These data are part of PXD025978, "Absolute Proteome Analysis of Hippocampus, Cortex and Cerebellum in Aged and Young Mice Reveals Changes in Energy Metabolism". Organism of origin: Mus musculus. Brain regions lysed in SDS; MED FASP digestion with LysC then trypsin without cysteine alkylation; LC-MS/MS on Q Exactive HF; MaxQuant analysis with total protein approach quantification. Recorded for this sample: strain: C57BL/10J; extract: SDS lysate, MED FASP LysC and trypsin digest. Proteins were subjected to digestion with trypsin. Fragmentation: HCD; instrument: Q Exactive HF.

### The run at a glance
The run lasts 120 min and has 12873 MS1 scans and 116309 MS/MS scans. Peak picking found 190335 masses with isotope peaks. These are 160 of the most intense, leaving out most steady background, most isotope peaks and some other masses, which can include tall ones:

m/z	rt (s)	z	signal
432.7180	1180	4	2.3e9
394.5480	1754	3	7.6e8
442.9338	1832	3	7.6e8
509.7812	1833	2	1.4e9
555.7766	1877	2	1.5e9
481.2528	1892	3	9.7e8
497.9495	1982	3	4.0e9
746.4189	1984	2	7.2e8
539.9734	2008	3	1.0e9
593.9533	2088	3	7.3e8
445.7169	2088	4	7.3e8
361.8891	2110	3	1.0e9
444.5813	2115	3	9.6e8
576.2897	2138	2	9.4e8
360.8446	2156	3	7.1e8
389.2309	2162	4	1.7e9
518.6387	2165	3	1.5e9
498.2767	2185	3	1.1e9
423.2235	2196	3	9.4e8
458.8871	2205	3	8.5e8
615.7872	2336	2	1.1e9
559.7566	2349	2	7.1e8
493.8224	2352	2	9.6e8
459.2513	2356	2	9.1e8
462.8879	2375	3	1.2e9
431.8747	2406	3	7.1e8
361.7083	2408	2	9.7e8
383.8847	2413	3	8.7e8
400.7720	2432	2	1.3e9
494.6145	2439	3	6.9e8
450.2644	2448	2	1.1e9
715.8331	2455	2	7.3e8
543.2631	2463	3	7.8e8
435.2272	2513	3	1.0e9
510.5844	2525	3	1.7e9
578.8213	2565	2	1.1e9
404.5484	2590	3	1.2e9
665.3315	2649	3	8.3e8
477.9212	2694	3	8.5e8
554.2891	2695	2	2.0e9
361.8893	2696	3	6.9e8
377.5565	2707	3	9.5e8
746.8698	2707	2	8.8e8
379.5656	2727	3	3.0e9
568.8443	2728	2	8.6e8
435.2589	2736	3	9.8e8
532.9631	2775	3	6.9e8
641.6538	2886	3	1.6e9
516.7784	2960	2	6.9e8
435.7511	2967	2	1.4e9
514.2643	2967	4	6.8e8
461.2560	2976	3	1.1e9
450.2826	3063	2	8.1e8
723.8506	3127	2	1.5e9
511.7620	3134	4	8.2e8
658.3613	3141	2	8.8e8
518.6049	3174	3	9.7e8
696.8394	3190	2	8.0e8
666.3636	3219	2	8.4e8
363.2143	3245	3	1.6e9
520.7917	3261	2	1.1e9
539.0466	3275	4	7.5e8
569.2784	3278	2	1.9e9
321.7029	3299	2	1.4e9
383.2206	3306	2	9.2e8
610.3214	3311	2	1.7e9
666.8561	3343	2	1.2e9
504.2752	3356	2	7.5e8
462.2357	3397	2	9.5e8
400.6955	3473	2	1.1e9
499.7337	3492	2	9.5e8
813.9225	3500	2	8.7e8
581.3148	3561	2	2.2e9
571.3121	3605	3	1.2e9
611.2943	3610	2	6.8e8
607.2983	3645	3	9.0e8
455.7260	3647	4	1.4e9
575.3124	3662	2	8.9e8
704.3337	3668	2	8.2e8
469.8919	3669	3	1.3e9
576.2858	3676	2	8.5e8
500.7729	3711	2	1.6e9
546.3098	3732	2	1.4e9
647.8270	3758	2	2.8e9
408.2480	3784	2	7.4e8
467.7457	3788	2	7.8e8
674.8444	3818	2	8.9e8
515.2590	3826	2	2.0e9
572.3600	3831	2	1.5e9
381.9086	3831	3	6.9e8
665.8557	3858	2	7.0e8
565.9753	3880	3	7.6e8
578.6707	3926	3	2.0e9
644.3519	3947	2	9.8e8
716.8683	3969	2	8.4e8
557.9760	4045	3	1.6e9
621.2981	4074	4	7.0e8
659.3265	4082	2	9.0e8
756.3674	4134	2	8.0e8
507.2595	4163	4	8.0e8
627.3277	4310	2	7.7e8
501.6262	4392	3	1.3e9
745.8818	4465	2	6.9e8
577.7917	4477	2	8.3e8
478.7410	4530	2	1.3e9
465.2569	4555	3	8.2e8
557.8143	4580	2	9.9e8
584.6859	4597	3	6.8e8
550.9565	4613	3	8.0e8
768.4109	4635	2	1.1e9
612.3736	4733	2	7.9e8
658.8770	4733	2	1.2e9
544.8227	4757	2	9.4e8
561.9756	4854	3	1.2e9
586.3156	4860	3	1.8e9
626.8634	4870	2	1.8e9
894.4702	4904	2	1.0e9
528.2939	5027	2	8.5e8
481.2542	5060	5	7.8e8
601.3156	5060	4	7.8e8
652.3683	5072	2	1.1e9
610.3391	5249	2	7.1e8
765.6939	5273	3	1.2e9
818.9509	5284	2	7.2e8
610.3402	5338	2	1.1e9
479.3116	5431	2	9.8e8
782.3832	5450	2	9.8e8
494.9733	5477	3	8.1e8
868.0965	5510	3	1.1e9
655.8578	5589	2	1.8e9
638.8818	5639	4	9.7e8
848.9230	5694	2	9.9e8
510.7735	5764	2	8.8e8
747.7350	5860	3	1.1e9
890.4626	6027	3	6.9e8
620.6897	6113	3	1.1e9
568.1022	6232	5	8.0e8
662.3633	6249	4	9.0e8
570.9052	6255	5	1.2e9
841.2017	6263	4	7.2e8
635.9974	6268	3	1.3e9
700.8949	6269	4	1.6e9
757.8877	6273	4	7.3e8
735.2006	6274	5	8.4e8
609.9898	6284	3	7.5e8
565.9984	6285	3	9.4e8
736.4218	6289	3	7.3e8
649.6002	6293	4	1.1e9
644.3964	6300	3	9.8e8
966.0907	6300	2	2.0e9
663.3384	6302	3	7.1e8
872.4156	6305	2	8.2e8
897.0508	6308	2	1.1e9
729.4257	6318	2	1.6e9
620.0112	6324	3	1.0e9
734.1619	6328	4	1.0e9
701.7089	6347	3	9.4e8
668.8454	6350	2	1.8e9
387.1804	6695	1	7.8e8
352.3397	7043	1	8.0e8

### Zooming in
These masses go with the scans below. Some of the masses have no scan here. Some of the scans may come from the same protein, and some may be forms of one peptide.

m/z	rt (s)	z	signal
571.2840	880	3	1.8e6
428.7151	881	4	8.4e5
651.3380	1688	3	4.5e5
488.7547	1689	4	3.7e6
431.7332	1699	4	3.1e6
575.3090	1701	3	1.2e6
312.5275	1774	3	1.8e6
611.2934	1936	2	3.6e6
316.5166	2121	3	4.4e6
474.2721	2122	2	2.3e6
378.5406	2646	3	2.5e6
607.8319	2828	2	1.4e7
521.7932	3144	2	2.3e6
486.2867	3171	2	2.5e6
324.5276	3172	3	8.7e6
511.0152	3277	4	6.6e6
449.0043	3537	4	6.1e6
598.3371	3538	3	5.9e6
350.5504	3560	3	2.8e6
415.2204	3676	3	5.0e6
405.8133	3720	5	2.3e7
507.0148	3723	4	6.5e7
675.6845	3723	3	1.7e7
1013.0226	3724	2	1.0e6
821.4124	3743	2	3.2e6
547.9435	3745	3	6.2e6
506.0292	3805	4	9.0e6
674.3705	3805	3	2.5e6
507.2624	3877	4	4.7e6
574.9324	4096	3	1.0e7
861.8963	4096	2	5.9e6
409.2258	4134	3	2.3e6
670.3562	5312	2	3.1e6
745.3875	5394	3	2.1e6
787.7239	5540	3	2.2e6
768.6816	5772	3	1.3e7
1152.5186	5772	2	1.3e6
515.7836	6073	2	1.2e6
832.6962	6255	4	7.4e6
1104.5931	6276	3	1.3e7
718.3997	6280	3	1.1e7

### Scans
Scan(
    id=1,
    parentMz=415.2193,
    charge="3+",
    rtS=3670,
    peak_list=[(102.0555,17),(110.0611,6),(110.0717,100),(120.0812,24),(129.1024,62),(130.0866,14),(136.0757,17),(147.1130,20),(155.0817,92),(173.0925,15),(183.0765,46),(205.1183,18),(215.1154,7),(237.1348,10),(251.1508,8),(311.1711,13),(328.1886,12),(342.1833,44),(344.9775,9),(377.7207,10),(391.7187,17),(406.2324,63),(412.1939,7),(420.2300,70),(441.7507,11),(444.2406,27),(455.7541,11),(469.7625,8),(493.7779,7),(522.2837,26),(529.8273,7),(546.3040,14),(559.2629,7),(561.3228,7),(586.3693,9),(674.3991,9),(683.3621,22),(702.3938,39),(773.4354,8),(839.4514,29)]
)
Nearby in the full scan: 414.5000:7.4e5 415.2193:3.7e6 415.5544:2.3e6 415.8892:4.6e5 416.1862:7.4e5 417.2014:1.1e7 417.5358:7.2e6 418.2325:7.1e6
Peak labels: 110.0717 imm H | 183.0765 b_2-H2O | 342.1833 y_3 | 444.2406 y_7²⁺ | 522.2837 y_9²⁺ | 120.0812 imm F | 205.1183 y_2 | 102.0555 a_1 | 173.0925 a_2 | 546.3040 internal ERFI | 493.7779 y_8²⁺
Call: EAGVERFIHVS (high)

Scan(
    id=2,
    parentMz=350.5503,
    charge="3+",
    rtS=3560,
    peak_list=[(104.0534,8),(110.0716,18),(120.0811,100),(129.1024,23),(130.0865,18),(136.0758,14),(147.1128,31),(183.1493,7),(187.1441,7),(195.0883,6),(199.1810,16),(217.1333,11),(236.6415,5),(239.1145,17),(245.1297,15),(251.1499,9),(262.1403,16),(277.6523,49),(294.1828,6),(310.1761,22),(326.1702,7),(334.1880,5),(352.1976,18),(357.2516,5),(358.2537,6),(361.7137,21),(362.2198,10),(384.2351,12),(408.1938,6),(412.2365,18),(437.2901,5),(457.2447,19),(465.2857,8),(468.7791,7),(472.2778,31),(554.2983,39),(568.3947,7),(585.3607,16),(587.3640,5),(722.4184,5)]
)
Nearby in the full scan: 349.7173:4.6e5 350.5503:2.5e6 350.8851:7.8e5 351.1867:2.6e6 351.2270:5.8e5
Peak labels: 147.1128 y_1 | 472.2778 y_4 | 129.1024 y_1-H2O | 361.7137 y_6²⁺ | 110.0716 imm H | 412.2365 y_7²⁺ | 352.1976 internal LTH | 130.0865 y_1-NH3 | 585.3607 y_5 | 262.1403 y_2 | 199.1810 a_2 | 465.2857 b_4 | 326.1702 internal PLD | 468.7791 y_8²⁺ | 437.2901 a_4 | 722.4184 y_6 | 334.1880 internal LTH-H2O | 236.6415 y_4²⁺
Call: LLTHLPLDK (high)

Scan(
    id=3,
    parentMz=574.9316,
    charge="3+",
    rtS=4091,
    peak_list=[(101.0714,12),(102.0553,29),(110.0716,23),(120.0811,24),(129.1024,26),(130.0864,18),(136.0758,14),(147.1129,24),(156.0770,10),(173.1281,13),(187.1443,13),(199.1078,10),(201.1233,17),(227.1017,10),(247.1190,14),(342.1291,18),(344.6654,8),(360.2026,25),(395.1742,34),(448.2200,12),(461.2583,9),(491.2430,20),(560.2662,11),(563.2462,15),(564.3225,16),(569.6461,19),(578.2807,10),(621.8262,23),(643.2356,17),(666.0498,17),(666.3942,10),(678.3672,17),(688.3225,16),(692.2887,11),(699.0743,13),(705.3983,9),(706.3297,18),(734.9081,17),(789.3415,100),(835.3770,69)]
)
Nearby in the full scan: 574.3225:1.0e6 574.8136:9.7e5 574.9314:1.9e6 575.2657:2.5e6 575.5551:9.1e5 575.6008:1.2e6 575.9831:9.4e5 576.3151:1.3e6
Peak labels: 789.3415 b_7 | 835.3770 y_7 | 102.0553 imm E | 706.3297 y_6 | 688.3225 y_6-H2O | 101.0714 imm Q | 344.6654 y_6-H2O²⁺
Call: LENTMEAVENSMAQR (low)

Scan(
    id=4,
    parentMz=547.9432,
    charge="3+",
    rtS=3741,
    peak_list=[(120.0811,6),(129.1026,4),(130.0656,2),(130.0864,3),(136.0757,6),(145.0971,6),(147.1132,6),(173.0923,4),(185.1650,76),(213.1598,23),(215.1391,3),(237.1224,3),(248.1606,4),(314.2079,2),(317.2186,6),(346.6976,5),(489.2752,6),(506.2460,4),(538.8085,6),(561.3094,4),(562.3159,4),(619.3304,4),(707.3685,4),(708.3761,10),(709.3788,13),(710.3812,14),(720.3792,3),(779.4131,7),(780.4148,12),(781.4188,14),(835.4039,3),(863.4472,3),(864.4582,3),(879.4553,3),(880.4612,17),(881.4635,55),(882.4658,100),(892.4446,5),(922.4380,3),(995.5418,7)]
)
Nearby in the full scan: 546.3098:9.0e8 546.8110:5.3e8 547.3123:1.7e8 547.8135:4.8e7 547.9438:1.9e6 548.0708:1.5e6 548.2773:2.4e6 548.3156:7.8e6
Peak labels: 147.1132 y_1 | 136.0757 imm Y | 619.3304 y_5 | 129.1026 y_1-H2O | 506.2460 y_4 | 248.1606 y_2 | 237.1224 a_2 | 130.0864 y_1-NH3 | 835.4039 y_7 | 922.4380 y_8 | 720.3792 b_5
Call: TYRWLSSEIEETK (fairly high)

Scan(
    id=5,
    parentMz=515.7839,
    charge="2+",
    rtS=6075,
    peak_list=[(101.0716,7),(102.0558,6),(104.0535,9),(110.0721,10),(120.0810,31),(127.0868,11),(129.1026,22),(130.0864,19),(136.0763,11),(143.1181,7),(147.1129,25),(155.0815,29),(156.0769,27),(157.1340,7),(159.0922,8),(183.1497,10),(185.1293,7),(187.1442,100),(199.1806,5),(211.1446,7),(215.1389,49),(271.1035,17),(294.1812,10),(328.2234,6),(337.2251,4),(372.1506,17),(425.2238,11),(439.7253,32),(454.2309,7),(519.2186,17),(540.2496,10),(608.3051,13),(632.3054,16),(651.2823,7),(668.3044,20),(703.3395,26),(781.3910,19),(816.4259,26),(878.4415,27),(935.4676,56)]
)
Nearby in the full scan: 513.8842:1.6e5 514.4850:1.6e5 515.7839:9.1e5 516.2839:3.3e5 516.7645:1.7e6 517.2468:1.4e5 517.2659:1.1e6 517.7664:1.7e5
Peak labels: 187.1442 a_2 | 215.1389 b_2 | 120.0810 imm F | 156.0769 y_1 | 816.4259 y_7 | 703.3395 y_6 | 519.2186 y_4 | 372.1506 y_3 | 271.1035 y_2 | 632.3054 y_5 | 110.0721 imm H | 185.1293 internal LA | 157.1340 internal LA-CO | 328.2234 b_3
Call: TLLALFTDH (high)

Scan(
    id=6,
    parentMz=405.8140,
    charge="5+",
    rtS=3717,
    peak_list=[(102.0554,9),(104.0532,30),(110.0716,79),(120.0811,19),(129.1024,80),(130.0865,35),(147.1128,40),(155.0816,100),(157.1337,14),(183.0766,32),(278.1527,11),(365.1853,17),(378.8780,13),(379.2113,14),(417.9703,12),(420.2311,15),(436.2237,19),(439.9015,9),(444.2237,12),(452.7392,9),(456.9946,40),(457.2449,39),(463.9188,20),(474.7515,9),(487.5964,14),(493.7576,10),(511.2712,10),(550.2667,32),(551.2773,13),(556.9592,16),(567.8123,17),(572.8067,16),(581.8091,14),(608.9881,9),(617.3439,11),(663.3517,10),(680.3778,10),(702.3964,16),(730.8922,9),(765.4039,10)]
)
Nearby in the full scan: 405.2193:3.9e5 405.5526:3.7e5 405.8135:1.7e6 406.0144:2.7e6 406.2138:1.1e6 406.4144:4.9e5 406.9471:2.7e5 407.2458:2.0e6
Peak labels: 129.1024 y_1-H2O | 110.0716 imm H | 147.1128 y_1 | 130.0865 y_1-NH3 | 550.2667 y_5 | 183.0766 b_2-H2O | 104.0532 imm M | 120.0811 imm F | 436.2237 y_4 | 365.1853 y_3 | 556.9592 y_14³⁺ | 444.2237 y_8²⁺ | 278.1527 y_2 | 493.7576 y_9²⁺ | 663.3517 y_6 | 608.9881 y_16³⁺ | 102.0554 a_1
Call: EAGVERFIHVSHLNASMK (high)

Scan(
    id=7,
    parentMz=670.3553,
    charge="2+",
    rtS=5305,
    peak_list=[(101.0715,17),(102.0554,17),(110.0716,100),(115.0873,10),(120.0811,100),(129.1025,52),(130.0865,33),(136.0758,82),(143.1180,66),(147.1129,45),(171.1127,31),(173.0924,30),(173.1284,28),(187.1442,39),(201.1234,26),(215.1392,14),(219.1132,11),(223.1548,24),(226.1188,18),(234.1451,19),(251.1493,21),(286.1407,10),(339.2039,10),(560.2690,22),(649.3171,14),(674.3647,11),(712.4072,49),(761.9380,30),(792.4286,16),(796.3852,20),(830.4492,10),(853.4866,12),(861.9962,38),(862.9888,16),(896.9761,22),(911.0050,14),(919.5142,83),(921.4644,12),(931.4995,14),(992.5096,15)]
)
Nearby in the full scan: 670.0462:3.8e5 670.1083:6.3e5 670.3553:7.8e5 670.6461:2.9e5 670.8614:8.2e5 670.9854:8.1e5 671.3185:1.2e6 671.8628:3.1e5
Peak labels: 120.0811 imm F | 129.1025 y_1-H2O | 147.1129 y_1 | 130.0865 y_1-NH3 | 173.1284 a_2 | 201.1234 b_2 | 101.0715 imm Q | 102.0554 imm E | 792.4286 y_7 | 992.5096 y_9 | 921.4644 y_8
Call: SLFAEFAVQAEK (fairly high)

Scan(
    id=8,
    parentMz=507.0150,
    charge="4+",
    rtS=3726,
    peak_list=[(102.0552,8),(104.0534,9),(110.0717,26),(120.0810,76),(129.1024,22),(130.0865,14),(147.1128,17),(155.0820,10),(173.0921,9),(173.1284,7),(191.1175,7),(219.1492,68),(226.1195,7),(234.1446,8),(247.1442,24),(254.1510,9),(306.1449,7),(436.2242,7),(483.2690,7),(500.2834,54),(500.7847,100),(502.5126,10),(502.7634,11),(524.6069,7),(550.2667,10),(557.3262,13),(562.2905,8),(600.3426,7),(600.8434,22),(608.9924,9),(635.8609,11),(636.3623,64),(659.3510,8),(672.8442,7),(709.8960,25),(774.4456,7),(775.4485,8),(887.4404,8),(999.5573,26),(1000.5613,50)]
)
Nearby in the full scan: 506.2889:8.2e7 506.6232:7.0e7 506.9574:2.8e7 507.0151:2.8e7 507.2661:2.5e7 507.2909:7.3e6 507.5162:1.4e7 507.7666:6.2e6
Same neutral mass as scan 6, at another charge and at about the same time. Recurring here: that scan's y_1, y_4, y_5 and y_16³⁺.
Peak labels: 120.0810 imm F | 110.0717 imm H | 129.1024 y_1-H2O | 147.1128 y_1 | 130.0865 y_1-NH3 | 502.7634 precursor-NH3⁴⁺ | 550.2667 y_5 | 502.5126 precursor-H2O⁴⁺ | 608.9924 y_16³⁺ | 104.0534 imm M | 173.0921 a_2 | 562.2905 y_10²⁺ | 102.0552 a_1 | 887.4404 y_8 | 672.8442 b_12-H2O²⁺ | 436.2242 y_4
Call: EAGVERFIHVSHLNASMK (fairly high)

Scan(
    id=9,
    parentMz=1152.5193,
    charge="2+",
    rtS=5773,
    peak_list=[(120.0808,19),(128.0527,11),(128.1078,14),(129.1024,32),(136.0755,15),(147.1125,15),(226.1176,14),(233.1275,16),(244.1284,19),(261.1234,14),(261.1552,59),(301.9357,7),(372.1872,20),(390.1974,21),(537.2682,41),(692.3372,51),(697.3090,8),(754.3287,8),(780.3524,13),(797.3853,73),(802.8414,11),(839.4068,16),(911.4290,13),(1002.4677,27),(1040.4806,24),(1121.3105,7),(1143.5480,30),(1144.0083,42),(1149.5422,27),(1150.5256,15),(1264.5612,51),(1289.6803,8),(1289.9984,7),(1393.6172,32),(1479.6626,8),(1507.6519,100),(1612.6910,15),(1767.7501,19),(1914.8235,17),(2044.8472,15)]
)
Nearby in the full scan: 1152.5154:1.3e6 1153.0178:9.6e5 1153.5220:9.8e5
Peak labels: 1507.6519 b_12 | 797.3853 y_6 | 261.1552 y_2 | 692.3372 b_6 | 1264.5612 b_10 | 1144.0083 precursor-NH3²⁺ | 537.2682 y_4 | 1393.6172 b_11 | 129.1024 y_1-H2O | 1149.5422 b_9 | 1002.4677 b_8 | 1040.4806 y_8 | 390.1974 y_3 | 372.1872 y_3-H2O | 1767.7501 b_14 | 244.1284 y_2-NH3 | 120.0808 imm F | 1914.8235 b_15 | 839.4068 b_7 | 233.1275 internal PY-CO | 1612.6910 y_12 | 136.0755 imm Y | 147.1125 y_1 | 261.1234 internal PY | 780.3524 y_6-NH3 | 911.4290 y_7 | 802.8414 b_13²⁺ | 754.3287 b_12²⁺ | 697.3090 b_11²⁺ | 1479.6626 a_12
Call: SGYRIDFYFDENPYFENK (high)

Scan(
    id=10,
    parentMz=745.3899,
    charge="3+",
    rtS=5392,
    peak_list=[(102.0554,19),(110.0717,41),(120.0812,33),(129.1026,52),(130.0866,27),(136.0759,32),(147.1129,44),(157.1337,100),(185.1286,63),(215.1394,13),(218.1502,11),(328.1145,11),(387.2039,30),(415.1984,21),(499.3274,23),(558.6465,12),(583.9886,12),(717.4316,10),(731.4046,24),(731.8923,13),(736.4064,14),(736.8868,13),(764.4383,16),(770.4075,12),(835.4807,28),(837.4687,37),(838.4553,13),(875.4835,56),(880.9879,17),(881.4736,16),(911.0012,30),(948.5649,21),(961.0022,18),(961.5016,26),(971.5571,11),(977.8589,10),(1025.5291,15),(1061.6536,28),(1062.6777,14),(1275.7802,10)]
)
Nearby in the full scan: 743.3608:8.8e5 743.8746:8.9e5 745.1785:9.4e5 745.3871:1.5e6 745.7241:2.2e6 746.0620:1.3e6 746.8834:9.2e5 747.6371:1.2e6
Peak labels: 157.1337 a_2 | 185.1286 b_2 | 129.1026 y_1-H2O | 147.1129 y_1 | 110.0717 imm H | 837.4687 y_16²⁺ | 835.4807 y_8 | 1061.6536 y_10 | 130.0866 y_1-NH3 | 961.5016 y_19²⁺ M+1 | 499.3274 y_5 | 948.5649 y_9 | 102.0554 imm E | 961.0022 y_19²⁺ | 880.9879 y_17²⁺ | 764.4383 y_7 | 1025.5291 y_20²⁺ | 215.1394 internal TI | 218.1502 y_2 | 328.1145 internal PDD | 1275.7802 y_12
Call: ALEGCSPDDATILLAHQPLAAK (high)

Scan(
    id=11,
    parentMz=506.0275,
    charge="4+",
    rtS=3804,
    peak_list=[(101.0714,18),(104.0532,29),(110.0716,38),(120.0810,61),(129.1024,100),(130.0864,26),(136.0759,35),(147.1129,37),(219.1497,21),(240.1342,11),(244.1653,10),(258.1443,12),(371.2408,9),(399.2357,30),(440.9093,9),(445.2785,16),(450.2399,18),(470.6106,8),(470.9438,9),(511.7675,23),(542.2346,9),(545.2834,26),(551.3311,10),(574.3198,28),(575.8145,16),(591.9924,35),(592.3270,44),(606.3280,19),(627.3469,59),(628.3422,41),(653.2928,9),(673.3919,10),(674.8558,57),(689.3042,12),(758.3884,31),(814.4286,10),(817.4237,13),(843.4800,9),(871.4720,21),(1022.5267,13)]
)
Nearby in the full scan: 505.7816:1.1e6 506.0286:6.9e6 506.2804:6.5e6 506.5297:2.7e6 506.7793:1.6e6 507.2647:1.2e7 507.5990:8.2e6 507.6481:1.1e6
Peak labels: 129.1024 y_1-H2O | 627.3469 b_5 | 674.8558 b_11²⁺ | 110.0716 imm H | 147.1129 y_1 | 758.3884 b_6 | 399.2357 b_3 | 104.0532 imm M | 574.3198 y_5 | 130.0864 y_1-NH3 | 545.2834 b_14³⁺ | 511.7675 y_9²⁺ | 871.4720 b_7 | 606.3280 b_10²⁺ | 450.2399 b_11³⁺ | 101.0714 imm Q | 445.2785 y_4 | 575.8145 y_10²⁺ | 1022.5267 y_9 | 817.4237 b_14²⁺ | 258.1443 y_2-NH3 | 673.3919 y_6 | 843.4800 a_7 | 371.2408 a_3
Call: REIIDMIKPDHVEGIQK (high)

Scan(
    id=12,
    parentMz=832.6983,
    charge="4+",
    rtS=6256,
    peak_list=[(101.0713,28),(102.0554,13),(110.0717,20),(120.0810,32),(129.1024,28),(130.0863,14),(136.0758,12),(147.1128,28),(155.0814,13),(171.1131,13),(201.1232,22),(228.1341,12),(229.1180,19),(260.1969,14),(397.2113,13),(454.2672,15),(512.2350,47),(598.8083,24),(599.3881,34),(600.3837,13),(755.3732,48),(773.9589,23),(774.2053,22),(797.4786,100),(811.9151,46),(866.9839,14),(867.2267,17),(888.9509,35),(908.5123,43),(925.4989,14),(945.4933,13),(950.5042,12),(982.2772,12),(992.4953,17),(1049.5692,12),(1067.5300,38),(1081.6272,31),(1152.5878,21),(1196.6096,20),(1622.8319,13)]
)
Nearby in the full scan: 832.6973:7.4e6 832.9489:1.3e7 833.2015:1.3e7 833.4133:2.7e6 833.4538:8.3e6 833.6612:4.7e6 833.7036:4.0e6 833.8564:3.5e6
Peak labels: 797.4786 y_7 | 755.3732 b_13²⁺ | 512.2350 internal PGLED | 811.9151 b_14²⁺ | 908.5123 y_8-NH3 | 1067.5300 b_19²⁺ | 888.9509 b_16²⁺ | 1081.6272 y_10 | 129.1024 y_1-H2O | 101.0713 imm Q | 147.1128 y_1 | 598.8083 b_10²⁺ | 201.1232 a_2 | 1152.5878 b_21²⁺ | 110.0717 imm H | 1196.6096 b_10 | 229.1180 b_2 | 454.2672 y_8-H2O²⁺ | 130.0863 y_1-NH3 | 260.1969 y_2 | 155.0814 internal PG | 102.0554 imm E | 171.1131 internal GL | 397.2113 internal PGLE | 945.4933 b_17²⁺ | 1622.8319 b_14 | 950.5042 b_8 | 1049.5692 b_9 | 228.1341 internal VQ
Call: VERIHISDVM(+15.99)PTDLPGLEDLGVQPTPLELK (high)

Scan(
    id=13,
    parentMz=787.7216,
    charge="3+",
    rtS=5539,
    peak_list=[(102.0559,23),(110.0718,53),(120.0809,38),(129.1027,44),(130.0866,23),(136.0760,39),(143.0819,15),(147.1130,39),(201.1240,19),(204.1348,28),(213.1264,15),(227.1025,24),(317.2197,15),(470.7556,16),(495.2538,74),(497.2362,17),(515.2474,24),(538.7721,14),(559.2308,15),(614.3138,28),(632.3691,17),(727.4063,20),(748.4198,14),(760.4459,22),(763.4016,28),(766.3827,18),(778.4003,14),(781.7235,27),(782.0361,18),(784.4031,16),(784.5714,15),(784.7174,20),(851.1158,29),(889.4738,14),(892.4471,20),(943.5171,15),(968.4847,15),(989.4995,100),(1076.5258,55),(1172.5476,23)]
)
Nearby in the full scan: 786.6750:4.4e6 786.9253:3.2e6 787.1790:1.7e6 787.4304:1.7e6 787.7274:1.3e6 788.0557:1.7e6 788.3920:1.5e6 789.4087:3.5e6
Peak labels: 989.4995 y_9 | 495.2538 y_9²⁺ | 1076.5258 y_10 | 129.1027 y_1-H2O | 147.1130 y_1 | 204.1348 y_2 | 763.4016 y_7 | 614.3138 b_7 | 781.7235 precursor-H2O³⁺ | 227.1025 internal PE | 515.2474 b_6 | 1172.5476 b_12 | 102.0559 imm E | 130.0866 y_1-NH3 | 727.4063 b_8 | 892.4471 y_8 | 201.1240 internal TV | 497.2362 b_6-H2O | 632.3691 y_6 | 317.2197 y_3 | 143.0819 b_2 | 538.7721 y_10²⁺
Call: AAGDTVVIENSDISPEMSEVIGK (high)

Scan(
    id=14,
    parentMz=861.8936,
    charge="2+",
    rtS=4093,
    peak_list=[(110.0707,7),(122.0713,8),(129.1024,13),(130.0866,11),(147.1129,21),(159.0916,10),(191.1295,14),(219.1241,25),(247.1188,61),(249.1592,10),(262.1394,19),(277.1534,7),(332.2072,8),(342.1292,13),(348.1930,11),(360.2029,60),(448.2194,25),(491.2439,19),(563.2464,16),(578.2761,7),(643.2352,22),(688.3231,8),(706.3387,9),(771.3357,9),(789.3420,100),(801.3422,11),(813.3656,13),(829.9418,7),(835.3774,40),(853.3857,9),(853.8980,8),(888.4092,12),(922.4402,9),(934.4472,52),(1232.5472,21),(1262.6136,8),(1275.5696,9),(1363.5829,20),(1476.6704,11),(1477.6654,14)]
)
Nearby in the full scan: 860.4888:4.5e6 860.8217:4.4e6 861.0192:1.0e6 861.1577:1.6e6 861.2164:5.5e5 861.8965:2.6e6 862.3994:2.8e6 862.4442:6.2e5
Peak labels: 789.3420 b_7 | 934.4472 y_8 | 835.3774 y_7 | 888.4092 b_8 | 853.3857 precursor-NH3²⁺ | 706.3387 y_6 | 771.3357 b_7-H2O | 688.3231 y_6-H2O
Call: LENTMEAVENSMAQR (low)

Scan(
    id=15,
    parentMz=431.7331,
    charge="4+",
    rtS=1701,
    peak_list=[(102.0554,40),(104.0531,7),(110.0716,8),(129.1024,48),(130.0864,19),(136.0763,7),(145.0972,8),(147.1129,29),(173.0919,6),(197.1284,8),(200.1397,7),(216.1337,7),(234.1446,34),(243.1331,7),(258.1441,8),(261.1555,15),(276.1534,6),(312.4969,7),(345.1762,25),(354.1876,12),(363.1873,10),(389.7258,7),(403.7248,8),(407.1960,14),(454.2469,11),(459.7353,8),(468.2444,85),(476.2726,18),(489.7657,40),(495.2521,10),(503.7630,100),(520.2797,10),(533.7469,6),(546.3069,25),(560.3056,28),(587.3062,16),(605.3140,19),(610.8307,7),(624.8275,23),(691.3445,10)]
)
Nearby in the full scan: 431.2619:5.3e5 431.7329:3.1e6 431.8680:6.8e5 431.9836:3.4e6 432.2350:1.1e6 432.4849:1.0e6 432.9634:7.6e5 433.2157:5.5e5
Peak labels: 503.7630 b_8²⁺ | 468.2444 b_7²⁺ | 129.1024 y_1-H2O | 102.0554 a_1 | 234.1446 y_2 | 147.1129 y_1 | 560.3056 b_9²⁺ | 345.1762 y_3-H2O | 624.8275 b_10²⁺ | 605.3140 y_5 | 130.0864 y_1-NH3 | 476.2726 y_4 | 587.3062 y_5-H2O | 354.1876 b_5²⁺ | 363.1873 y_3 | 495.2521 b_8-NH3²⁺ | 110.0716 imm H | 403.7248 b_6²⁺ | 216.1337 y_2-H2O | 243.1331 internal IE | 312.4969 b_7³⁺ | 173.0919 y_3-H2O²⁺
Call: ERRQHVEAIELESK (high)

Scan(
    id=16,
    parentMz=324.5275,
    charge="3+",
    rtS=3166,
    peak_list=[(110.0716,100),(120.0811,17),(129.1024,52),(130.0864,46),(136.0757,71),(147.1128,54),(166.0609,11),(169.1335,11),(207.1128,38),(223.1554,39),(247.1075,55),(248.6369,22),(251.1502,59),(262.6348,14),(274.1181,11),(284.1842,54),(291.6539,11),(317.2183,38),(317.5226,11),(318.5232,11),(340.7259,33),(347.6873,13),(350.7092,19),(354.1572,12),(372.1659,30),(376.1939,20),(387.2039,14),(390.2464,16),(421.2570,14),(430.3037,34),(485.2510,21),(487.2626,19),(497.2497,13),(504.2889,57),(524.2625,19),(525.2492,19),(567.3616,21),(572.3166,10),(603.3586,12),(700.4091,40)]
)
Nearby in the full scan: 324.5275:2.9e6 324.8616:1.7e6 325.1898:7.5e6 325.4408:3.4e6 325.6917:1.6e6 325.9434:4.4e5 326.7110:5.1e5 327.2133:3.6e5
Peak labels: 110.0716 imm H | 136.0757 imm Y | 251.1502 internal LH | 284.1842 y_5²⁺ | 147.1128 y_1 | 129.1024 y_1-H2O | 130.0864 y_1-NH3 | 223.1554 internal LH-CO | 317.2183 y_3 | 430.3037 y_4 | 340.7259 y_6²⁺ | 567.3616 y_5 | 524.2625 b_4-H2O | 525.2492 b_4-NH3 | 262.6348 b_4-H2O²⁺ | 387.2039 b_3-H2O | 421.2570 internal LHIG | 347.6873 b_6-H2O²⁺ | 318.5232 precursor-H2O³⁺ | 274.1181 b_2-H2O
Call: QYLHIGLK (high)

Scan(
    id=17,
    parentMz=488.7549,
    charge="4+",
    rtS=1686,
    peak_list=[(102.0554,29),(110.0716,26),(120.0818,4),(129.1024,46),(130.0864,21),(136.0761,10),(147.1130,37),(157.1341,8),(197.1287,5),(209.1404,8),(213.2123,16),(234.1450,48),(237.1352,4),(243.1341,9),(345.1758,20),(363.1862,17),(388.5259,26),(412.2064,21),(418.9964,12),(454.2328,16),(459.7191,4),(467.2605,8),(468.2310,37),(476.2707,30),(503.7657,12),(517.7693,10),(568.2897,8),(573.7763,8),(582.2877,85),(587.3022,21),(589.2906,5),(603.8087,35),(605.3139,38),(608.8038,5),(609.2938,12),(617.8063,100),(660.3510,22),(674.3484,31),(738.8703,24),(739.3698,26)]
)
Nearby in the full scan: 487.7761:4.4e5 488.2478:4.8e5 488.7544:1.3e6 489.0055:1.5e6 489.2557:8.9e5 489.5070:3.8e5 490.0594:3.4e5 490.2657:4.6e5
Relative to scan 15, this peptide measures about 228.09 Da heavier. Recurring here: scan 15's y_1, y_2, y_3, y_4 and y_5. Shifted by that mass, divided by the ion's charge: that scan's b_5²⁺ to 468.2310 (b_7²⁺ here), b_6²⁺ to 517.7693 (b_8²⁺ here), b_7²⁺ to 582.2877 (b_9²⁺ here), b_7³⁺ to 388.5259 (b_9³⁺ here), b_8²⁺ to 617.8063 (b_10²⁺ here).
Peak labels: 617.8063 b_10²⁺ | 582.2877 b_9²⁺ | 234.1450 y_2 | 129.1024 y_1-H2O | 605.3139 y_5 | 468.2310 b_7²⁺ | 147.1130 y_1 | 674.3484 b_11²⁺ | 476.2707 y_4 | 102.0554 imm E | 110.0716 imm H | 739.3698 b_12²⁺ M+1 | 388.5259 b_9³⁺ | 738.8703 b_12²⁺ | 130.0864 y_1-NH3 | 587.3022 y_5-H2O | 412.2064 b_10³⁺ | 345.1758 y_3-H2O | 363.1862 y_3 | 609.2938 b_10-NH3²⁺ | 517.7693 b_8²⁺ | 243.1341 internal IE | 209.1404 internal HV-CO | 573.7763 b_9-NH3²⁺ | 608.8038 b_10-H2O²⁺ | 459.7191 b_7-NH3²⁺ | 237.1352 internal HV
Call: NNERRQHVEAIELESK (high)

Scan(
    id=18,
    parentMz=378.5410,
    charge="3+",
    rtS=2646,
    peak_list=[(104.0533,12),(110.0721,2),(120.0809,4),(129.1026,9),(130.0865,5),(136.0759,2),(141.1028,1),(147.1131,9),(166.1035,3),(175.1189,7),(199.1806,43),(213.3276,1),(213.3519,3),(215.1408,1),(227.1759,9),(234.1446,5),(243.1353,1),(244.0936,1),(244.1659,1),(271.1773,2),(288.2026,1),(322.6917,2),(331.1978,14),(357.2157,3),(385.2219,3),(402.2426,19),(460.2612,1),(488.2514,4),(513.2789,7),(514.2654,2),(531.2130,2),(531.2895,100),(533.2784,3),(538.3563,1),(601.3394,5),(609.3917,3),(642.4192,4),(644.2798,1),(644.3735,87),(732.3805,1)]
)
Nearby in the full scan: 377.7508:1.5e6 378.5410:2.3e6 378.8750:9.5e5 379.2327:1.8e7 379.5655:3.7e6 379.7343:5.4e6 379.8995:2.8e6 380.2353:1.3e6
Peak labels: 402.2426 y_4 | 331.1978 y_3 | 104.0533 imm M | 129.1026 y_1-H2O | 147.1131 y_1 | 130.0865 y_1-NH3 | 601.3394 b_5 | 234.1446 y_2 | 488.2514 b_4 | 533.2784 y_5 | 166.1035 y_3²⁺ | 357.2157 b_3 | 732.3805 b_6 | 460.2612 a_4
Call: KVEMLMAPSK (high)

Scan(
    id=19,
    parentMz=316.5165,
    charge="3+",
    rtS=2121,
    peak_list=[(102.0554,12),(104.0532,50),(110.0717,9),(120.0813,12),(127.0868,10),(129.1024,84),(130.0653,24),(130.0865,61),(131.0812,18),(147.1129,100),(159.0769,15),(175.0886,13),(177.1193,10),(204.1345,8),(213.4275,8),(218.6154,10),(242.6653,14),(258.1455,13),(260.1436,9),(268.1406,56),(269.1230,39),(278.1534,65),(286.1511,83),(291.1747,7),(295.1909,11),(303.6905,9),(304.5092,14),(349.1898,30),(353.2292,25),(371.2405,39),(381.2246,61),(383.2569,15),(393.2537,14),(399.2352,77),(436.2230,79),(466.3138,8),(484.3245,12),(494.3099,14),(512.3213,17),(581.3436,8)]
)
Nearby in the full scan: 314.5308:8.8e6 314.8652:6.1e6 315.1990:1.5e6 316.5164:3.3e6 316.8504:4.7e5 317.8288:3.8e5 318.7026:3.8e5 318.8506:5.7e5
Peak labels: 147.1129 y_1 | 129.1024 y_1-H2O | 286.1511 b_2 | 436.2230 y_4 | 399.2352 b_3 | 278.1534 y_2 | 381.2246 b_3-H2O | 130.0865 y_1-NH3 | 268.1406 b_2-H2O | 104.0532 imm M | 269.1230 b_2-NH3 | 371.2405 a_3 | 349.1898 y_3 | 131.0812 internal SA-CO | 512.3213 b_4 | 159.0769 internal SA | 494.3099 b_4-H2O | 102.0554 a_1 | 484.3245 a_4 | 218.6154 y_4²⁺ | 260.1436 y_2-H2O | 581.3436 b_5-H2O | 291.1747 b_5-H2O²⁺
Call: ERLLSAMK (high)

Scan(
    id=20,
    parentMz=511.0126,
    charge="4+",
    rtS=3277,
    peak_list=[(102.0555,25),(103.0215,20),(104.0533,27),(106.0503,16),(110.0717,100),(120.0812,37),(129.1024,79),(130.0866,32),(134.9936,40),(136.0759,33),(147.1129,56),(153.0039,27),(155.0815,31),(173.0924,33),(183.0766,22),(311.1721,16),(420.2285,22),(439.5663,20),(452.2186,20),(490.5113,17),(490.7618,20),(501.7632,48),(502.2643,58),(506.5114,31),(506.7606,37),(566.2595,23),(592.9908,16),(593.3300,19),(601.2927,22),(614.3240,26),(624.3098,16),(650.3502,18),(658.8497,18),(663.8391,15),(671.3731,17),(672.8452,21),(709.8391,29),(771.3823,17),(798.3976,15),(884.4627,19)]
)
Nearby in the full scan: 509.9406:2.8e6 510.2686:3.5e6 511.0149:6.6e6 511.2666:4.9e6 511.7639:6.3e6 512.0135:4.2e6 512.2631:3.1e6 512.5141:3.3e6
Compared with scan 6, this peptide measures about 15.99 Da heavier. Recurring here: that scan's y_1. Shifted by that mass, divided by the ion's charge: that scan's y_4 to 452.2186, y_5 to 566.2595, y_9²⁺ to 501.7632, y_16³⁺ to 614.3240.
Peak labels: 110.0717 imm H | 129.1024 y_1-H2O | 502.2643 y_5-CH4SO | 147.1129 y_1 | 501.7632 y_9²⁺ | 506.7606 precursor-NH3⁴⁺ | 120.0812 imm F | 173.0924 a_2 | 130.0866 y_1-NH3 | 506.5114 precursor-H2O⁴⁺ | 104.0533 imm M | 614.3240 y_16³⁺ | 102.0555 a_1 | 566.2595 y_5 | 183.0766 b_2-H2O | 672.8452 b_12-H2O²⁺ | 452.2186 y_4 | 884.4627 b_8-H2O | 771.3823 b_7-H2O | 624.3098 b_6-H2O | 798.3976 y_7-H2O
Call: EAGVERFIHVSHLNASM(+15.99)K (fairly high)

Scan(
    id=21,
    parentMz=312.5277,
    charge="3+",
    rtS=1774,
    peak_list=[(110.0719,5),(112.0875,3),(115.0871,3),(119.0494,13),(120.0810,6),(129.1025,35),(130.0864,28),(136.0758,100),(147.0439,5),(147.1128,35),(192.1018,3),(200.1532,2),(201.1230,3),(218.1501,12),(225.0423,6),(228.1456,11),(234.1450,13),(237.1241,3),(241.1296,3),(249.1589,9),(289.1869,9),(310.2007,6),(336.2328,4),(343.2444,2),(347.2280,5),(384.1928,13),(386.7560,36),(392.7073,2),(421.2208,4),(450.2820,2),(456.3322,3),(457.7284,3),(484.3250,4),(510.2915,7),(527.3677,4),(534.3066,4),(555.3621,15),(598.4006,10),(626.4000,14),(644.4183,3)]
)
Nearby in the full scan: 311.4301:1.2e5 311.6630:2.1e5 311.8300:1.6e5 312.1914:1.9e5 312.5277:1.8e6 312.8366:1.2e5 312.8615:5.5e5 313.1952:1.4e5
Peak labels: 136.0758 imm Y | 386.7560 y_7²⁺ | 129.1025 y_1-H2O | 147.1128 y_1 | 130.0864 y_1-NH3 | 218.1501 y_2 | 289.1869 y_3 | 421.2208 b_3 | 484.3250 internal TRLL | 534.3066 b_4 | 336.2328 y_6²⁺ | 112.0875 imm R-NH3 | 201.1230 y_2-NH3 | 237.1241 a_2
Call: YTRLLAAK (high)

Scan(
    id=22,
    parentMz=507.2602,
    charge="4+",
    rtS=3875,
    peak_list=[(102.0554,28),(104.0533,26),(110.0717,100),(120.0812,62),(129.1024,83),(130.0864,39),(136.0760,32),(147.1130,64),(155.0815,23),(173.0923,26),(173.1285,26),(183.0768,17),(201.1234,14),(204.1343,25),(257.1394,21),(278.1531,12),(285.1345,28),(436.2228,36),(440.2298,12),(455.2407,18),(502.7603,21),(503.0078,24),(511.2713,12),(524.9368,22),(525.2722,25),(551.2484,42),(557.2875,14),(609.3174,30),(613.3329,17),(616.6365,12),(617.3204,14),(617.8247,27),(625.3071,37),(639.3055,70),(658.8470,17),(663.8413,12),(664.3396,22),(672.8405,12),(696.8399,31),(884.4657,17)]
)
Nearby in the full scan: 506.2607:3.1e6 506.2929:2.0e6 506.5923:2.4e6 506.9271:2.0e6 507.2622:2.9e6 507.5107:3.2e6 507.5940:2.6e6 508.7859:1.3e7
Against scan 6, the neutral mass is about 0.98 Da heavier. The peaks in common include that scan's y_1, y_2 and y_4. Moved by the same mass, divided by the ion's charge: that scan's y_5 to 551.2484, y_6 to 664.3396, y_14³⁺ to 557.2875, y_16³⁺ to 609.3174.
Peak labels: 110.0717 imm H | 129.1024 y_1-H2O | 147.1130 y_1 | 120.0812 imm F | 551.2484 y_5 | 130.0864 y_1-NH3 | 436.2228 y_4 | 609.3174 y_16³⁺ | 102.0554 a_1 | 104.0533 imm M | 173.0923 a_2 | 503.0078 precursor-NH3⁴⁺ | 664.3396 y_6 | 502.7603 precursor-H2O⁴⁺ | 884.4657 b_8-H2O | 183.0768 b_2-H2O | 557.2875 y_14³⁺ | 672.8405 b_12-H2O²⁺ | 278.1531 y_2
Call: EAGVERFIHVSHLN(+0.98)ASMK (fairly high)

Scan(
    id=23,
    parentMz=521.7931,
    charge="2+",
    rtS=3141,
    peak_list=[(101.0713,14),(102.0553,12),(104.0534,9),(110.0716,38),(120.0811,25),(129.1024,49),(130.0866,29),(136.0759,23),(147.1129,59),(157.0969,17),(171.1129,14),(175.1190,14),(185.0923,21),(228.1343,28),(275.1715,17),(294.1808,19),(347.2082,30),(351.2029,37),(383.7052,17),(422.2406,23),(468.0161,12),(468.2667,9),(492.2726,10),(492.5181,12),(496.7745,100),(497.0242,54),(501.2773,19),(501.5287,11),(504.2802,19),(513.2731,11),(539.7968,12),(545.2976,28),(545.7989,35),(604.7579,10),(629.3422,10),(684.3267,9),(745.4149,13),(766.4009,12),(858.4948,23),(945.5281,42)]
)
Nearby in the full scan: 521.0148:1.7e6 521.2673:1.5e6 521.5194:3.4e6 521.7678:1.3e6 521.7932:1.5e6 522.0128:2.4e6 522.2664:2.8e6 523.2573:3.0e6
Peak labels: 147.1129 y_1 | 129.1024 y_1-H2O | 945.5281 y_8 | 130.0866 y_1-NH3 | 858.4948 y_7 | 185.0923 b_2 | 157.0969 a_2 | 101.0713 imm Q | 745.4149 y_6 | 102.0553 imm E | 684.3267 b_6
Call: PSLEEQVIK (high)

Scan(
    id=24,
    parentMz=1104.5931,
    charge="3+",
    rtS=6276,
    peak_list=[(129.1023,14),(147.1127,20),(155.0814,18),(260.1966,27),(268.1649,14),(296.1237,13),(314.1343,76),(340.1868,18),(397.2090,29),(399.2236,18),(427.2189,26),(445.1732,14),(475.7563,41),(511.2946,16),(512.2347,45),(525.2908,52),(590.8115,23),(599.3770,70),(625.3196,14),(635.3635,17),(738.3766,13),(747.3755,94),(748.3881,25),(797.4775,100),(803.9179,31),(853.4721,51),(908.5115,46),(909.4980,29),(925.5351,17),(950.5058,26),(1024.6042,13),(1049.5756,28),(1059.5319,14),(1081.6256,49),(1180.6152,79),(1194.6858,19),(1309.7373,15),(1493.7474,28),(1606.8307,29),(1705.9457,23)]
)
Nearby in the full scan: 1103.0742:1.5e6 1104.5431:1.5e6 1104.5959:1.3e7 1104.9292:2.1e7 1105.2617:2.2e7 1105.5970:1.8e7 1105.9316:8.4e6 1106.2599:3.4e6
Compared with scan 12, this peptide measures about 16.01 Da lighter. The peaks in common include that scan's b_8, b_9, y_1, y_2, y_7 and y_10. Moved by the same mass, divided by the ion's charge: scan 12's b_10 to 1180.6152, b_10²⁺ to 590.8115, b_13²⁺ to 747.3755, b_14 to 1606.8307, b_14²⁺ to 803.9179.
Peak labels: 797.4775 y_7 | 747.3755 b_13²⁺ | 1180.6152 b_10 | 314.1343 internal PTD | 599.3770 y_5 | 525.2908 b_9²⁺ | 853.4721 y_16²⁺ | 1081.6256 y_10 | 908.5115 y_8-NH3 | 512.2347 internal PGLED | 475.7563 b_8²⁺ | 803.9179 b_14²⁺ | 397.2090 internal PGLE | 1606.8307 b_14 | 1493.7474 b_13 | 1049.5756 b_9 | 260.1966 y_2 | 950.5058 b_8 | 427.2189 internal PTDL | 590.8115 b_10²⁺ | 1705.9457 y_16 | 147.1127 y_1 | 340.1868 internal PLE | 155.0814 internal PG | 635.3635 b_5 | 925.5351 y_8 | 1309.7373 y_12 | 1059.5319 b_19²⁺ | 129.1023 y_1-H2O | 625.3196 internal PGLEDL | 445.1732 internal MPTD | 268.1649 internal LPG | 1024.6042 y_9 | 738.3766 b_13-H2O²⁺ | 296.1237 internal PTD-H2O
Call: VERIHISDVMPTDLPGLEDLGVQPTPLELK (high)

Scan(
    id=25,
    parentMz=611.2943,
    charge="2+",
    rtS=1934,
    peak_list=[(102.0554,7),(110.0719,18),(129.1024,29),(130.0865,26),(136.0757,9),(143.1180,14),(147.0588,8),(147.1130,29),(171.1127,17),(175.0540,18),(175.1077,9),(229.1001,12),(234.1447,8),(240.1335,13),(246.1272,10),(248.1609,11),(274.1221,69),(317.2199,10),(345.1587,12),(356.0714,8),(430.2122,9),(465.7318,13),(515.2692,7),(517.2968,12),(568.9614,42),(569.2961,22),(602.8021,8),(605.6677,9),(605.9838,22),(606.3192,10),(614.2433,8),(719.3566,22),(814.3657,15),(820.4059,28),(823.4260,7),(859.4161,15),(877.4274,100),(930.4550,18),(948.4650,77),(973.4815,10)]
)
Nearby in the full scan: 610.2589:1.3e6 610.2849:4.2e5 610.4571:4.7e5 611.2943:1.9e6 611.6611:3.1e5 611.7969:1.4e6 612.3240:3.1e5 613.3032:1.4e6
Peak labels: 877.4274 y_9 | 948.4650 y_10 | 274.1221 b_3 | 147.1130 y_1 | 129.1024 y_1-H2O | 820.4059 y_8 | 130.0865 y_1-NH3 | 719.3566 y_7 | 930.4550 y_10-H2O | 175.0540 b_2 | 171.1127 internal VA | 859.4161 y_9-H2O | 143.1180 internal VA-CO | 465.7318 y_10-H2O²⁺ | 345.1587 b_4 | 517.2968 y_5 | 317.2199 y_3 | 246.1272 a_3 | 430.2122 y_9-H2O²⁺ | 147.0588 a_2 | 515.2692 y_11-H2O²⁺ | 102.0554 imm E
Call: ACVAGTSDAEAVK (high)

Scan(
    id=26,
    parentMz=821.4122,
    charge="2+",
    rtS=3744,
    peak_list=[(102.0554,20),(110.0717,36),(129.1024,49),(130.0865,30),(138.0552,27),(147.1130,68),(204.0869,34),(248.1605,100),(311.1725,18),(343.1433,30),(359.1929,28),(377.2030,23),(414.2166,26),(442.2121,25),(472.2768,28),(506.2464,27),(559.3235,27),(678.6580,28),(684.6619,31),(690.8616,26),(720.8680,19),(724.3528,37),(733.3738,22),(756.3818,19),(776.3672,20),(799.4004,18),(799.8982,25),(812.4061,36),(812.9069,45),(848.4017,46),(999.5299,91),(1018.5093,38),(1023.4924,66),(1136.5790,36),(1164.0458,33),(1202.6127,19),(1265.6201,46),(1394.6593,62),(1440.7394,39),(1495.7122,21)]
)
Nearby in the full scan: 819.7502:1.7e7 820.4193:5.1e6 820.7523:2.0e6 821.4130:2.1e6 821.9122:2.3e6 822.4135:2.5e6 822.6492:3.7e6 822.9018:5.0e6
Same neutral mass as scan 4, in a different charge state and at about the same time. Shared peaks include that scan's y_1, y_2 and y_4.
Peak labels: 248.1605 y_2 | 147.1130 y_1 | 1023.4924 b_8 | 1394.6593 b_11 | 129.1024 y_1-H2O | 1265.6201 b_10 | 812.9069 precursor-H2O²⁺ M+1 | 1136.5790 b_9 | 812.4061 precursor-H2O²⁺ | 130.0865 y_1-NH3 | 359.1929 y_3-H2O | 506.2464 y_4 | 377.2030 y_3 | 1495.7122 b_12 | 102.0554 imm E
Call: TYRWLSSEIEETK (fairly high)

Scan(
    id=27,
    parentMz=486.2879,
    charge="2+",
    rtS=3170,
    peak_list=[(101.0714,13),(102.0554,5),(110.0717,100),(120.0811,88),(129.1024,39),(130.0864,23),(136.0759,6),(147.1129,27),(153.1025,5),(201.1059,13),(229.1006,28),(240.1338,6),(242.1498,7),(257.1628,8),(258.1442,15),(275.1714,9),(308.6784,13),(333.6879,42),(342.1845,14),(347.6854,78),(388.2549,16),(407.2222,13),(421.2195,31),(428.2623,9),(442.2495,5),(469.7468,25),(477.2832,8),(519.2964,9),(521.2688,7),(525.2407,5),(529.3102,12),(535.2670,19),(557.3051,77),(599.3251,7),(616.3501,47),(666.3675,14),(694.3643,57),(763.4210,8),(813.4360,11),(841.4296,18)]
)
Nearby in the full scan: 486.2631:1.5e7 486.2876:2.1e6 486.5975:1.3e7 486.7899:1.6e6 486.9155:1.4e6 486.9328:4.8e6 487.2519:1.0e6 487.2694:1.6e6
Peak labels: 129.1024 y_1-H2O | 147.1129 y_1 | 130.0864 y_1-NH3 | 258.1442 y_2-NH3 | 308.6784 y_5²⁺ | 101.0714 a_1 | 275.1714 y_2 | 257.1628 y_2-H2O | 242.1498 b_2
Call: QILNLNQK selected as M+1 (medium)

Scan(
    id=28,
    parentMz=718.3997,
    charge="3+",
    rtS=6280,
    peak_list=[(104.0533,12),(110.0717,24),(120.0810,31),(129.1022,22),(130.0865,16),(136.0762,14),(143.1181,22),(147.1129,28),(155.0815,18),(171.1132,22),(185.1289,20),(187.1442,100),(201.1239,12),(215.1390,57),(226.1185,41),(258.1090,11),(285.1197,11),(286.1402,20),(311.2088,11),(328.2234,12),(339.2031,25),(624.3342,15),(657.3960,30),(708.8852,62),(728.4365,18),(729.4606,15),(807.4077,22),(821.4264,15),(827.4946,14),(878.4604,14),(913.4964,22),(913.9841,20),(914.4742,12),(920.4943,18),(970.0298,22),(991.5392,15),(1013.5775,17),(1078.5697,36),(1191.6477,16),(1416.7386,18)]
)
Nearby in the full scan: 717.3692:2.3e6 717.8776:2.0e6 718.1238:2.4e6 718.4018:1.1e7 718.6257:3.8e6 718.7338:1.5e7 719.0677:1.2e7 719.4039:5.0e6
Peak labels: 187.1442 a_2 | 215.1390 b_2 | 120.0810 imm F | 657.3960 y_7 | 147.1129 y_1 | 339.2031 internal VAPA | 110.0717 imm H | 913.4964 y_17²⁺ | 970.0298 y_18²⁺ | 143.1181 internal VA-CO | 129.1022 y_1-H2O | 171.1132 internal VA | 185.1289 internal LA | 728.4365 y_8 | 1013.5775 y_10 | 130.0865 y_1-NH3 | 821.4264 y_15²⁺ | 827.4946 y_9 | 328.2234 b_3 | 201.1239 y_2-NH3
Call: TLLALFTDHQWVAPAVATAK (fairly high)

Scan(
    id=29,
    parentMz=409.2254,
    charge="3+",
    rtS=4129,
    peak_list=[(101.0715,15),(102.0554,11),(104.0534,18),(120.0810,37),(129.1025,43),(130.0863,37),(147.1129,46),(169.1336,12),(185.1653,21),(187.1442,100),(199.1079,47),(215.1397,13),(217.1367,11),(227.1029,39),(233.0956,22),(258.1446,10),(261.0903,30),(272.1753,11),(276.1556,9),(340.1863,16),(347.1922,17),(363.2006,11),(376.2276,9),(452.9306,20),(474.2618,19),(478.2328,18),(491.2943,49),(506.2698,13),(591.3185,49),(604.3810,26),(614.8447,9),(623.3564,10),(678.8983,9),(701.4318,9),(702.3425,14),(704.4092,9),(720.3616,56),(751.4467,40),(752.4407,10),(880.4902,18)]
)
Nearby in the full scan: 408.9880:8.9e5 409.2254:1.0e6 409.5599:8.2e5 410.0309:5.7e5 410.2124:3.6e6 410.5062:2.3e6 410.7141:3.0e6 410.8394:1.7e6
Peak labels: 187.1442 a_2 | 491.2943 y_4 | 147.1129 y_1 | 129.1025 y_1-H2O | 751.4467 y_6 | 130.0863 y_1-NH3 | 120.0810 imm F | 261.0903 internal ME | 604.3810 y_5 | 233.0956 internal ME-CO | 880.4902 y_7 | 104.0534 imm M | 215.1397 b_2 | 506.2698 y_8²⁺ | 102.0554 imm E | 376.2276 y_6²⁺
Call: TLMEFITSRK (high)

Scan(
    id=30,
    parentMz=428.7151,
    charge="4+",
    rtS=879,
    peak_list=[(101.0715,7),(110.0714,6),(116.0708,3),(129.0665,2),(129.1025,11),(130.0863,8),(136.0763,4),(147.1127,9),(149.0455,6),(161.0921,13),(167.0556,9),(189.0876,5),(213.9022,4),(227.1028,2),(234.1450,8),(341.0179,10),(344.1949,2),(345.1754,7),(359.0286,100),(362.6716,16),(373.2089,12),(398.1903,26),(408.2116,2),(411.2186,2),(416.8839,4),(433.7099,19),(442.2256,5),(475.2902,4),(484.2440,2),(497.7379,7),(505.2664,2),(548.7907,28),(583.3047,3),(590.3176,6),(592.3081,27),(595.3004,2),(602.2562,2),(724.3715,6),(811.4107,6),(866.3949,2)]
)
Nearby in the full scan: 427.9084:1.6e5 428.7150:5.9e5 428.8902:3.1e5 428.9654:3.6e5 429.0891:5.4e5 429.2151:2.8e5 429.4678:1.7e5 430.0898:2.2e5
Peak labels: 398.1903 b_7²⁺ | 433.7099 b_8²⁺ | 362.6716 b_6²⁺ | 129.1025 y_1-H2O | 147.1127 y_1 | 234.1450 y_2 | 130.0863 y_1-NH3 | 101.0715 imm Q | 345.1754 y_3-NH3 | 497.7379 b_9²⁺ | 110.0714 imm H | 590.3176 y_5 | 475.2902 y_4 | 595.3004 b_5 | 344.1949 y_3-H2O
Call: RTAEHEAAQQDLQSK (high)

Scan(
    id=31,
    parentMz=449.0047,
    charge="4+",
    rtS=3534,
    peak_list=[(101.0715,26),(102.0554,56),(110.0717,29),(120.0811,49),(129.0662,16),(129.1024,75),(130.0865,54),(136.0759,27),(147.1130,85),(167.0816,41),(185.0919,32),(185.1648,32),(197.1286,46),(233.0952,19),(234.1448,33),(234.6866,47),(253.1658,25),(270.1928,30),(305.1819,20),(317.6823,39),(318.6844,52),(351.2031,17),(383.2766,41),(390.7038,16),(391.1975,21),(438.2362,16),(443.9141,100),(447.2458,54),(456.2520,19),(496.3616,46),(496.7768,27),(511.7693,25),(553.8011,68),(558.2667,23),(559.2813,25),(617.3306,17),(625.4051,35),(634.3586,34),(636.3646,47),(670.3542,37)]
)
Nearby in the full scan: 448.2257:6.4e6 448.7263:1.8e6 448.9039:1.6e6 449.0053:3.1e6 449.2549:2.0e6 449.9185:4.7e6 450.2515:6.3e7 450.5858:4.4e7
Peak labels: 147.1130 y_1 | 129.1024 y_1-H2O | 102.0554 imm E | 447.2458 y_8-H2O²⁺ | 130.0865 y_1-NH3 | 496.3616 b_4 | 383.2766 b_3 | 670.3542 y_6 | 625.4051 b_5 | 234.1448 y_2 | 270.1928 b_2 | 110.0717 imm H | 101.0715 imm Q | 511.7693 y_9-NH3²⁺ | 253.1658 b_2-NH3 | 391.1975 y_7-NH3²⁺ | 305.1819 y_3 | 456.2520 y_8²⁺ | 390.7038 y_7-H2O²⁺
Call: IRLLEEQLQHEVASK (high)

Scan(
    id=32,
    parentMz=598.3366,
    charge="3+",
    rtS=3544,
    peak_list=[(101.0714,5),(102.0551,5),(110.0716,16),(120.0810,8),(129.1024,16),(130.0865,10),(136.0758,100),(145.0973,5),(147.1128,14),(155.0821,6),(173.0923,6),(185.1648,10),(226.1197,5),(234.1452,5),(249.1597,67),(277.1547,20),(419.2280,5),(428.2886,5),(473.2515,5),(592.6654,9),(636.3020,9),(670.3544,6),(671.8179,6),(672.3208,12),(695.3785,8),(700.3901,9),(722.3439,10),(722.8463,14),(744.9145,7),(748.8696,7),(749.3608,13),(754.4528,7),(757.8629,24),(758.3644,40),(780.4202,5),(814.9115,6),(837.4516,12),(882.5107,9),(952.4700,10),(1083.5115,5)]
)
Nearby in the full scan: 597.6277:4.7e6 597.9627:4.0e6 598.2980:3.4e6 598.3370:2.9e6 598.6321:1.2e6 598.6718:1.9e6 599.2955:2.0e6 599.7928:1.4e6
Same neutral mass as scan 31, in a different charge state and at about the same time. Shared peaks include that scan's y_1, y_2 and y_6.
Peak labels: 129.1024 y_1-H2O | 110.0716 imm H | 147.1128 y_1 | 130.0865 y_1-NH3 | 592.6654 precursor-NH3³⁺ | 882.5107 b_7 | 695.3785 b_11²⁺ | 744.9145 b_12²⁺ | 754.4528 b_6 | 670.3544 y_6 | 234.1452 y_2 | 102.0551 imm E | 101.0714 imm Q
Call: IRLLEEQLQHEVASK (high)

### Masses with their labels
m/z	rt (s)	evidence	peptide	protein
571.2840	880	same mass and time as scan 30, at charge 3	RTAEHEAAQQDLQSK	Ktn1
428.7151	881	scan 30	RTAEHEAAQQDLQSK	Ktn1
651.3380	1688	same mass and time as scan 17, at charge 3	NNERRQHVEAIELESK	a variant or close relative of Ktn1
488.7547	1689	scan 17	NNERRQHVEAIELESK	a variant or close relative of Ktn1
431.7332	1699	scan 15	ERRQHVEAIELESK	Ktn1
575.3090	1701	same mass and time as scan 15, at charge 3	ERRQHVEAIELESK	Ktn1
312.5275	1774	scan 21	YTRLLAAK	Nlgn2
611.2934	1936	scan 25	ACVAGTSDAEAVK	Ktn1
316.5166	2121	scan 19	ERLLSAMK	Ktn1
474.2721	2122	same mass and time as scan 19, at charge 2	ERLLSAMK	Ktn1
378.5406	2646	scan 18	KVEMLMAPSK	Ktn1
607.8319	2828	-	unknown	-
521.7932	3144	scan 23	PSLEEQVIK	Ktn1
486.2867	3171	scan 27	QILNLNQK selected as M+1 (uncertain)	-
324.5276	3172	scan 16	QYLHIGLK	Nlgn2
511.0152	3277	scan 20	EAGVERFIHVSHLNASM(+15.99)K	Ndufa9
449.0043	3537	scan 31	IRLLEEQLQHEVASK	Ktn1
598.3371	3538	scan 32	IRLLEEQLQHEVASK	Ktn1
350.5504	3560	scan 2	LLTHLPLDK	Fryl
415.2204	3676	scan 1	EAGVERFIHVS	Ndufa9
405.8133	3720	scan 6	EAGVERFIHVSHLNASMK	Ndufa9
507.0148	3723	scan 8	EAGVERFIHVSHLNASMK	Ndufa9
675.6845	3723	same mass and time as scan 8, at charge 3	EAGVERFIHVSHLNASMK	Ndufa9
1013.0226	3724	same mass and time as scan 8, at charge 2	EAGVERFIHVSHLNASMK	Ndufa9
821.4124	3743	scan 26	TYRWLSSEIEETK	Ndufa9
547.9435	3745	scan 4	TYRWLSSEIEETK	Ndufa9
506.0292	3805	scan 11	REIIDMIKPDHVEGIQK	Ktn1
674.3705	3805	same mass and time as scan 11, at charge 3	REIIDMIKPDHVEGIQK	Ktn1
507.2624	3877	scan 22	EAGVERFIHVSHLN(+0.98)ASMK	Ndufa9
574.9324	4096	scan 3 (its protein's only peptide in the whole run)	LENTMEAVENSMAQR (uncertain)	Gdpd3, if the peptide is right (rests on one peptide)
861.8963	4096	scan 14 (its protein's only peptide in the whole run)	LENTMEAVENSMAQR (uncertain)	Gdpd3, if the peptide is right (rests on one peptide)
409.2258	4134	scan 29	TLMEFITSRK	Fryl
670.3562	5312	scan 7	SLFAEFAVQAEK	Fryl
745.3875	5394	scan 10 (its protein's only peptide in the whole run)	ALEGCSPDDATILLAHQPLAAK	Tmppe (rests on one peptide)
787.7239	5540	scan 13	AAGDTVVIENSDISPEMSEVIGK	a variant or close relative of Ktn1
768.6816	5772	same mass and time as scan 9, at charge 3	SGYRIDFYFDENPYFENK	Set
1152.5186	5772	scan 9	SGYRIDFYFDENPYFENK	Set
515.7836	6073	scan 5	TLLALFTDH	Nlgn2 (or a close relative)
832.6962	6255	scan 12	VERIHISDVM(+15.99)PTDLPGLEDLGVQPTPLELK	Ndufa9
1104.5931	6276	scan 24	VERIHISDVMPTDLPGLEDLGVQPTPLELK	Ndufa9
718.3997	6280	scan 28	TLLALFTDHQWVAPAVATAK	Nlgn2

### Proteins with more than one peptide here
- Scans 1, 4, 6, 8, 12, 20, 22, 24 and 26: 4 peptides of NADH dehydrogenase [ubiquinone] 1 alpha subcomplex subunit 9, mitochondrial (Ndufa9, Q9DC69). These scans cover residues 158-175, 319-348 and 358-370 of its 377 residues.
- Scans 2, 7 and 29: 3 peptides of FRY like transcription coactivator (Fryl, F8VQ05). These scans cover residues 19-30, 1753-1762 and 2030-2038 of its 3007 residues.
- Scans 5, 16, 21 and 28: 4 peptides of Neuroligin-2 (Nlgn2, Q69ZK9). These scans cover residues 307-314, 450-469 and 579-586 of its 836 residues. 1 of the peptides could also come from a close relative.
- Scans 11, 13, 15, 17, 18, 19, 23, 25, 30, 31 and 32: 10 peptides of Kinectin (Ktn1, Q61595) or of its close relatives.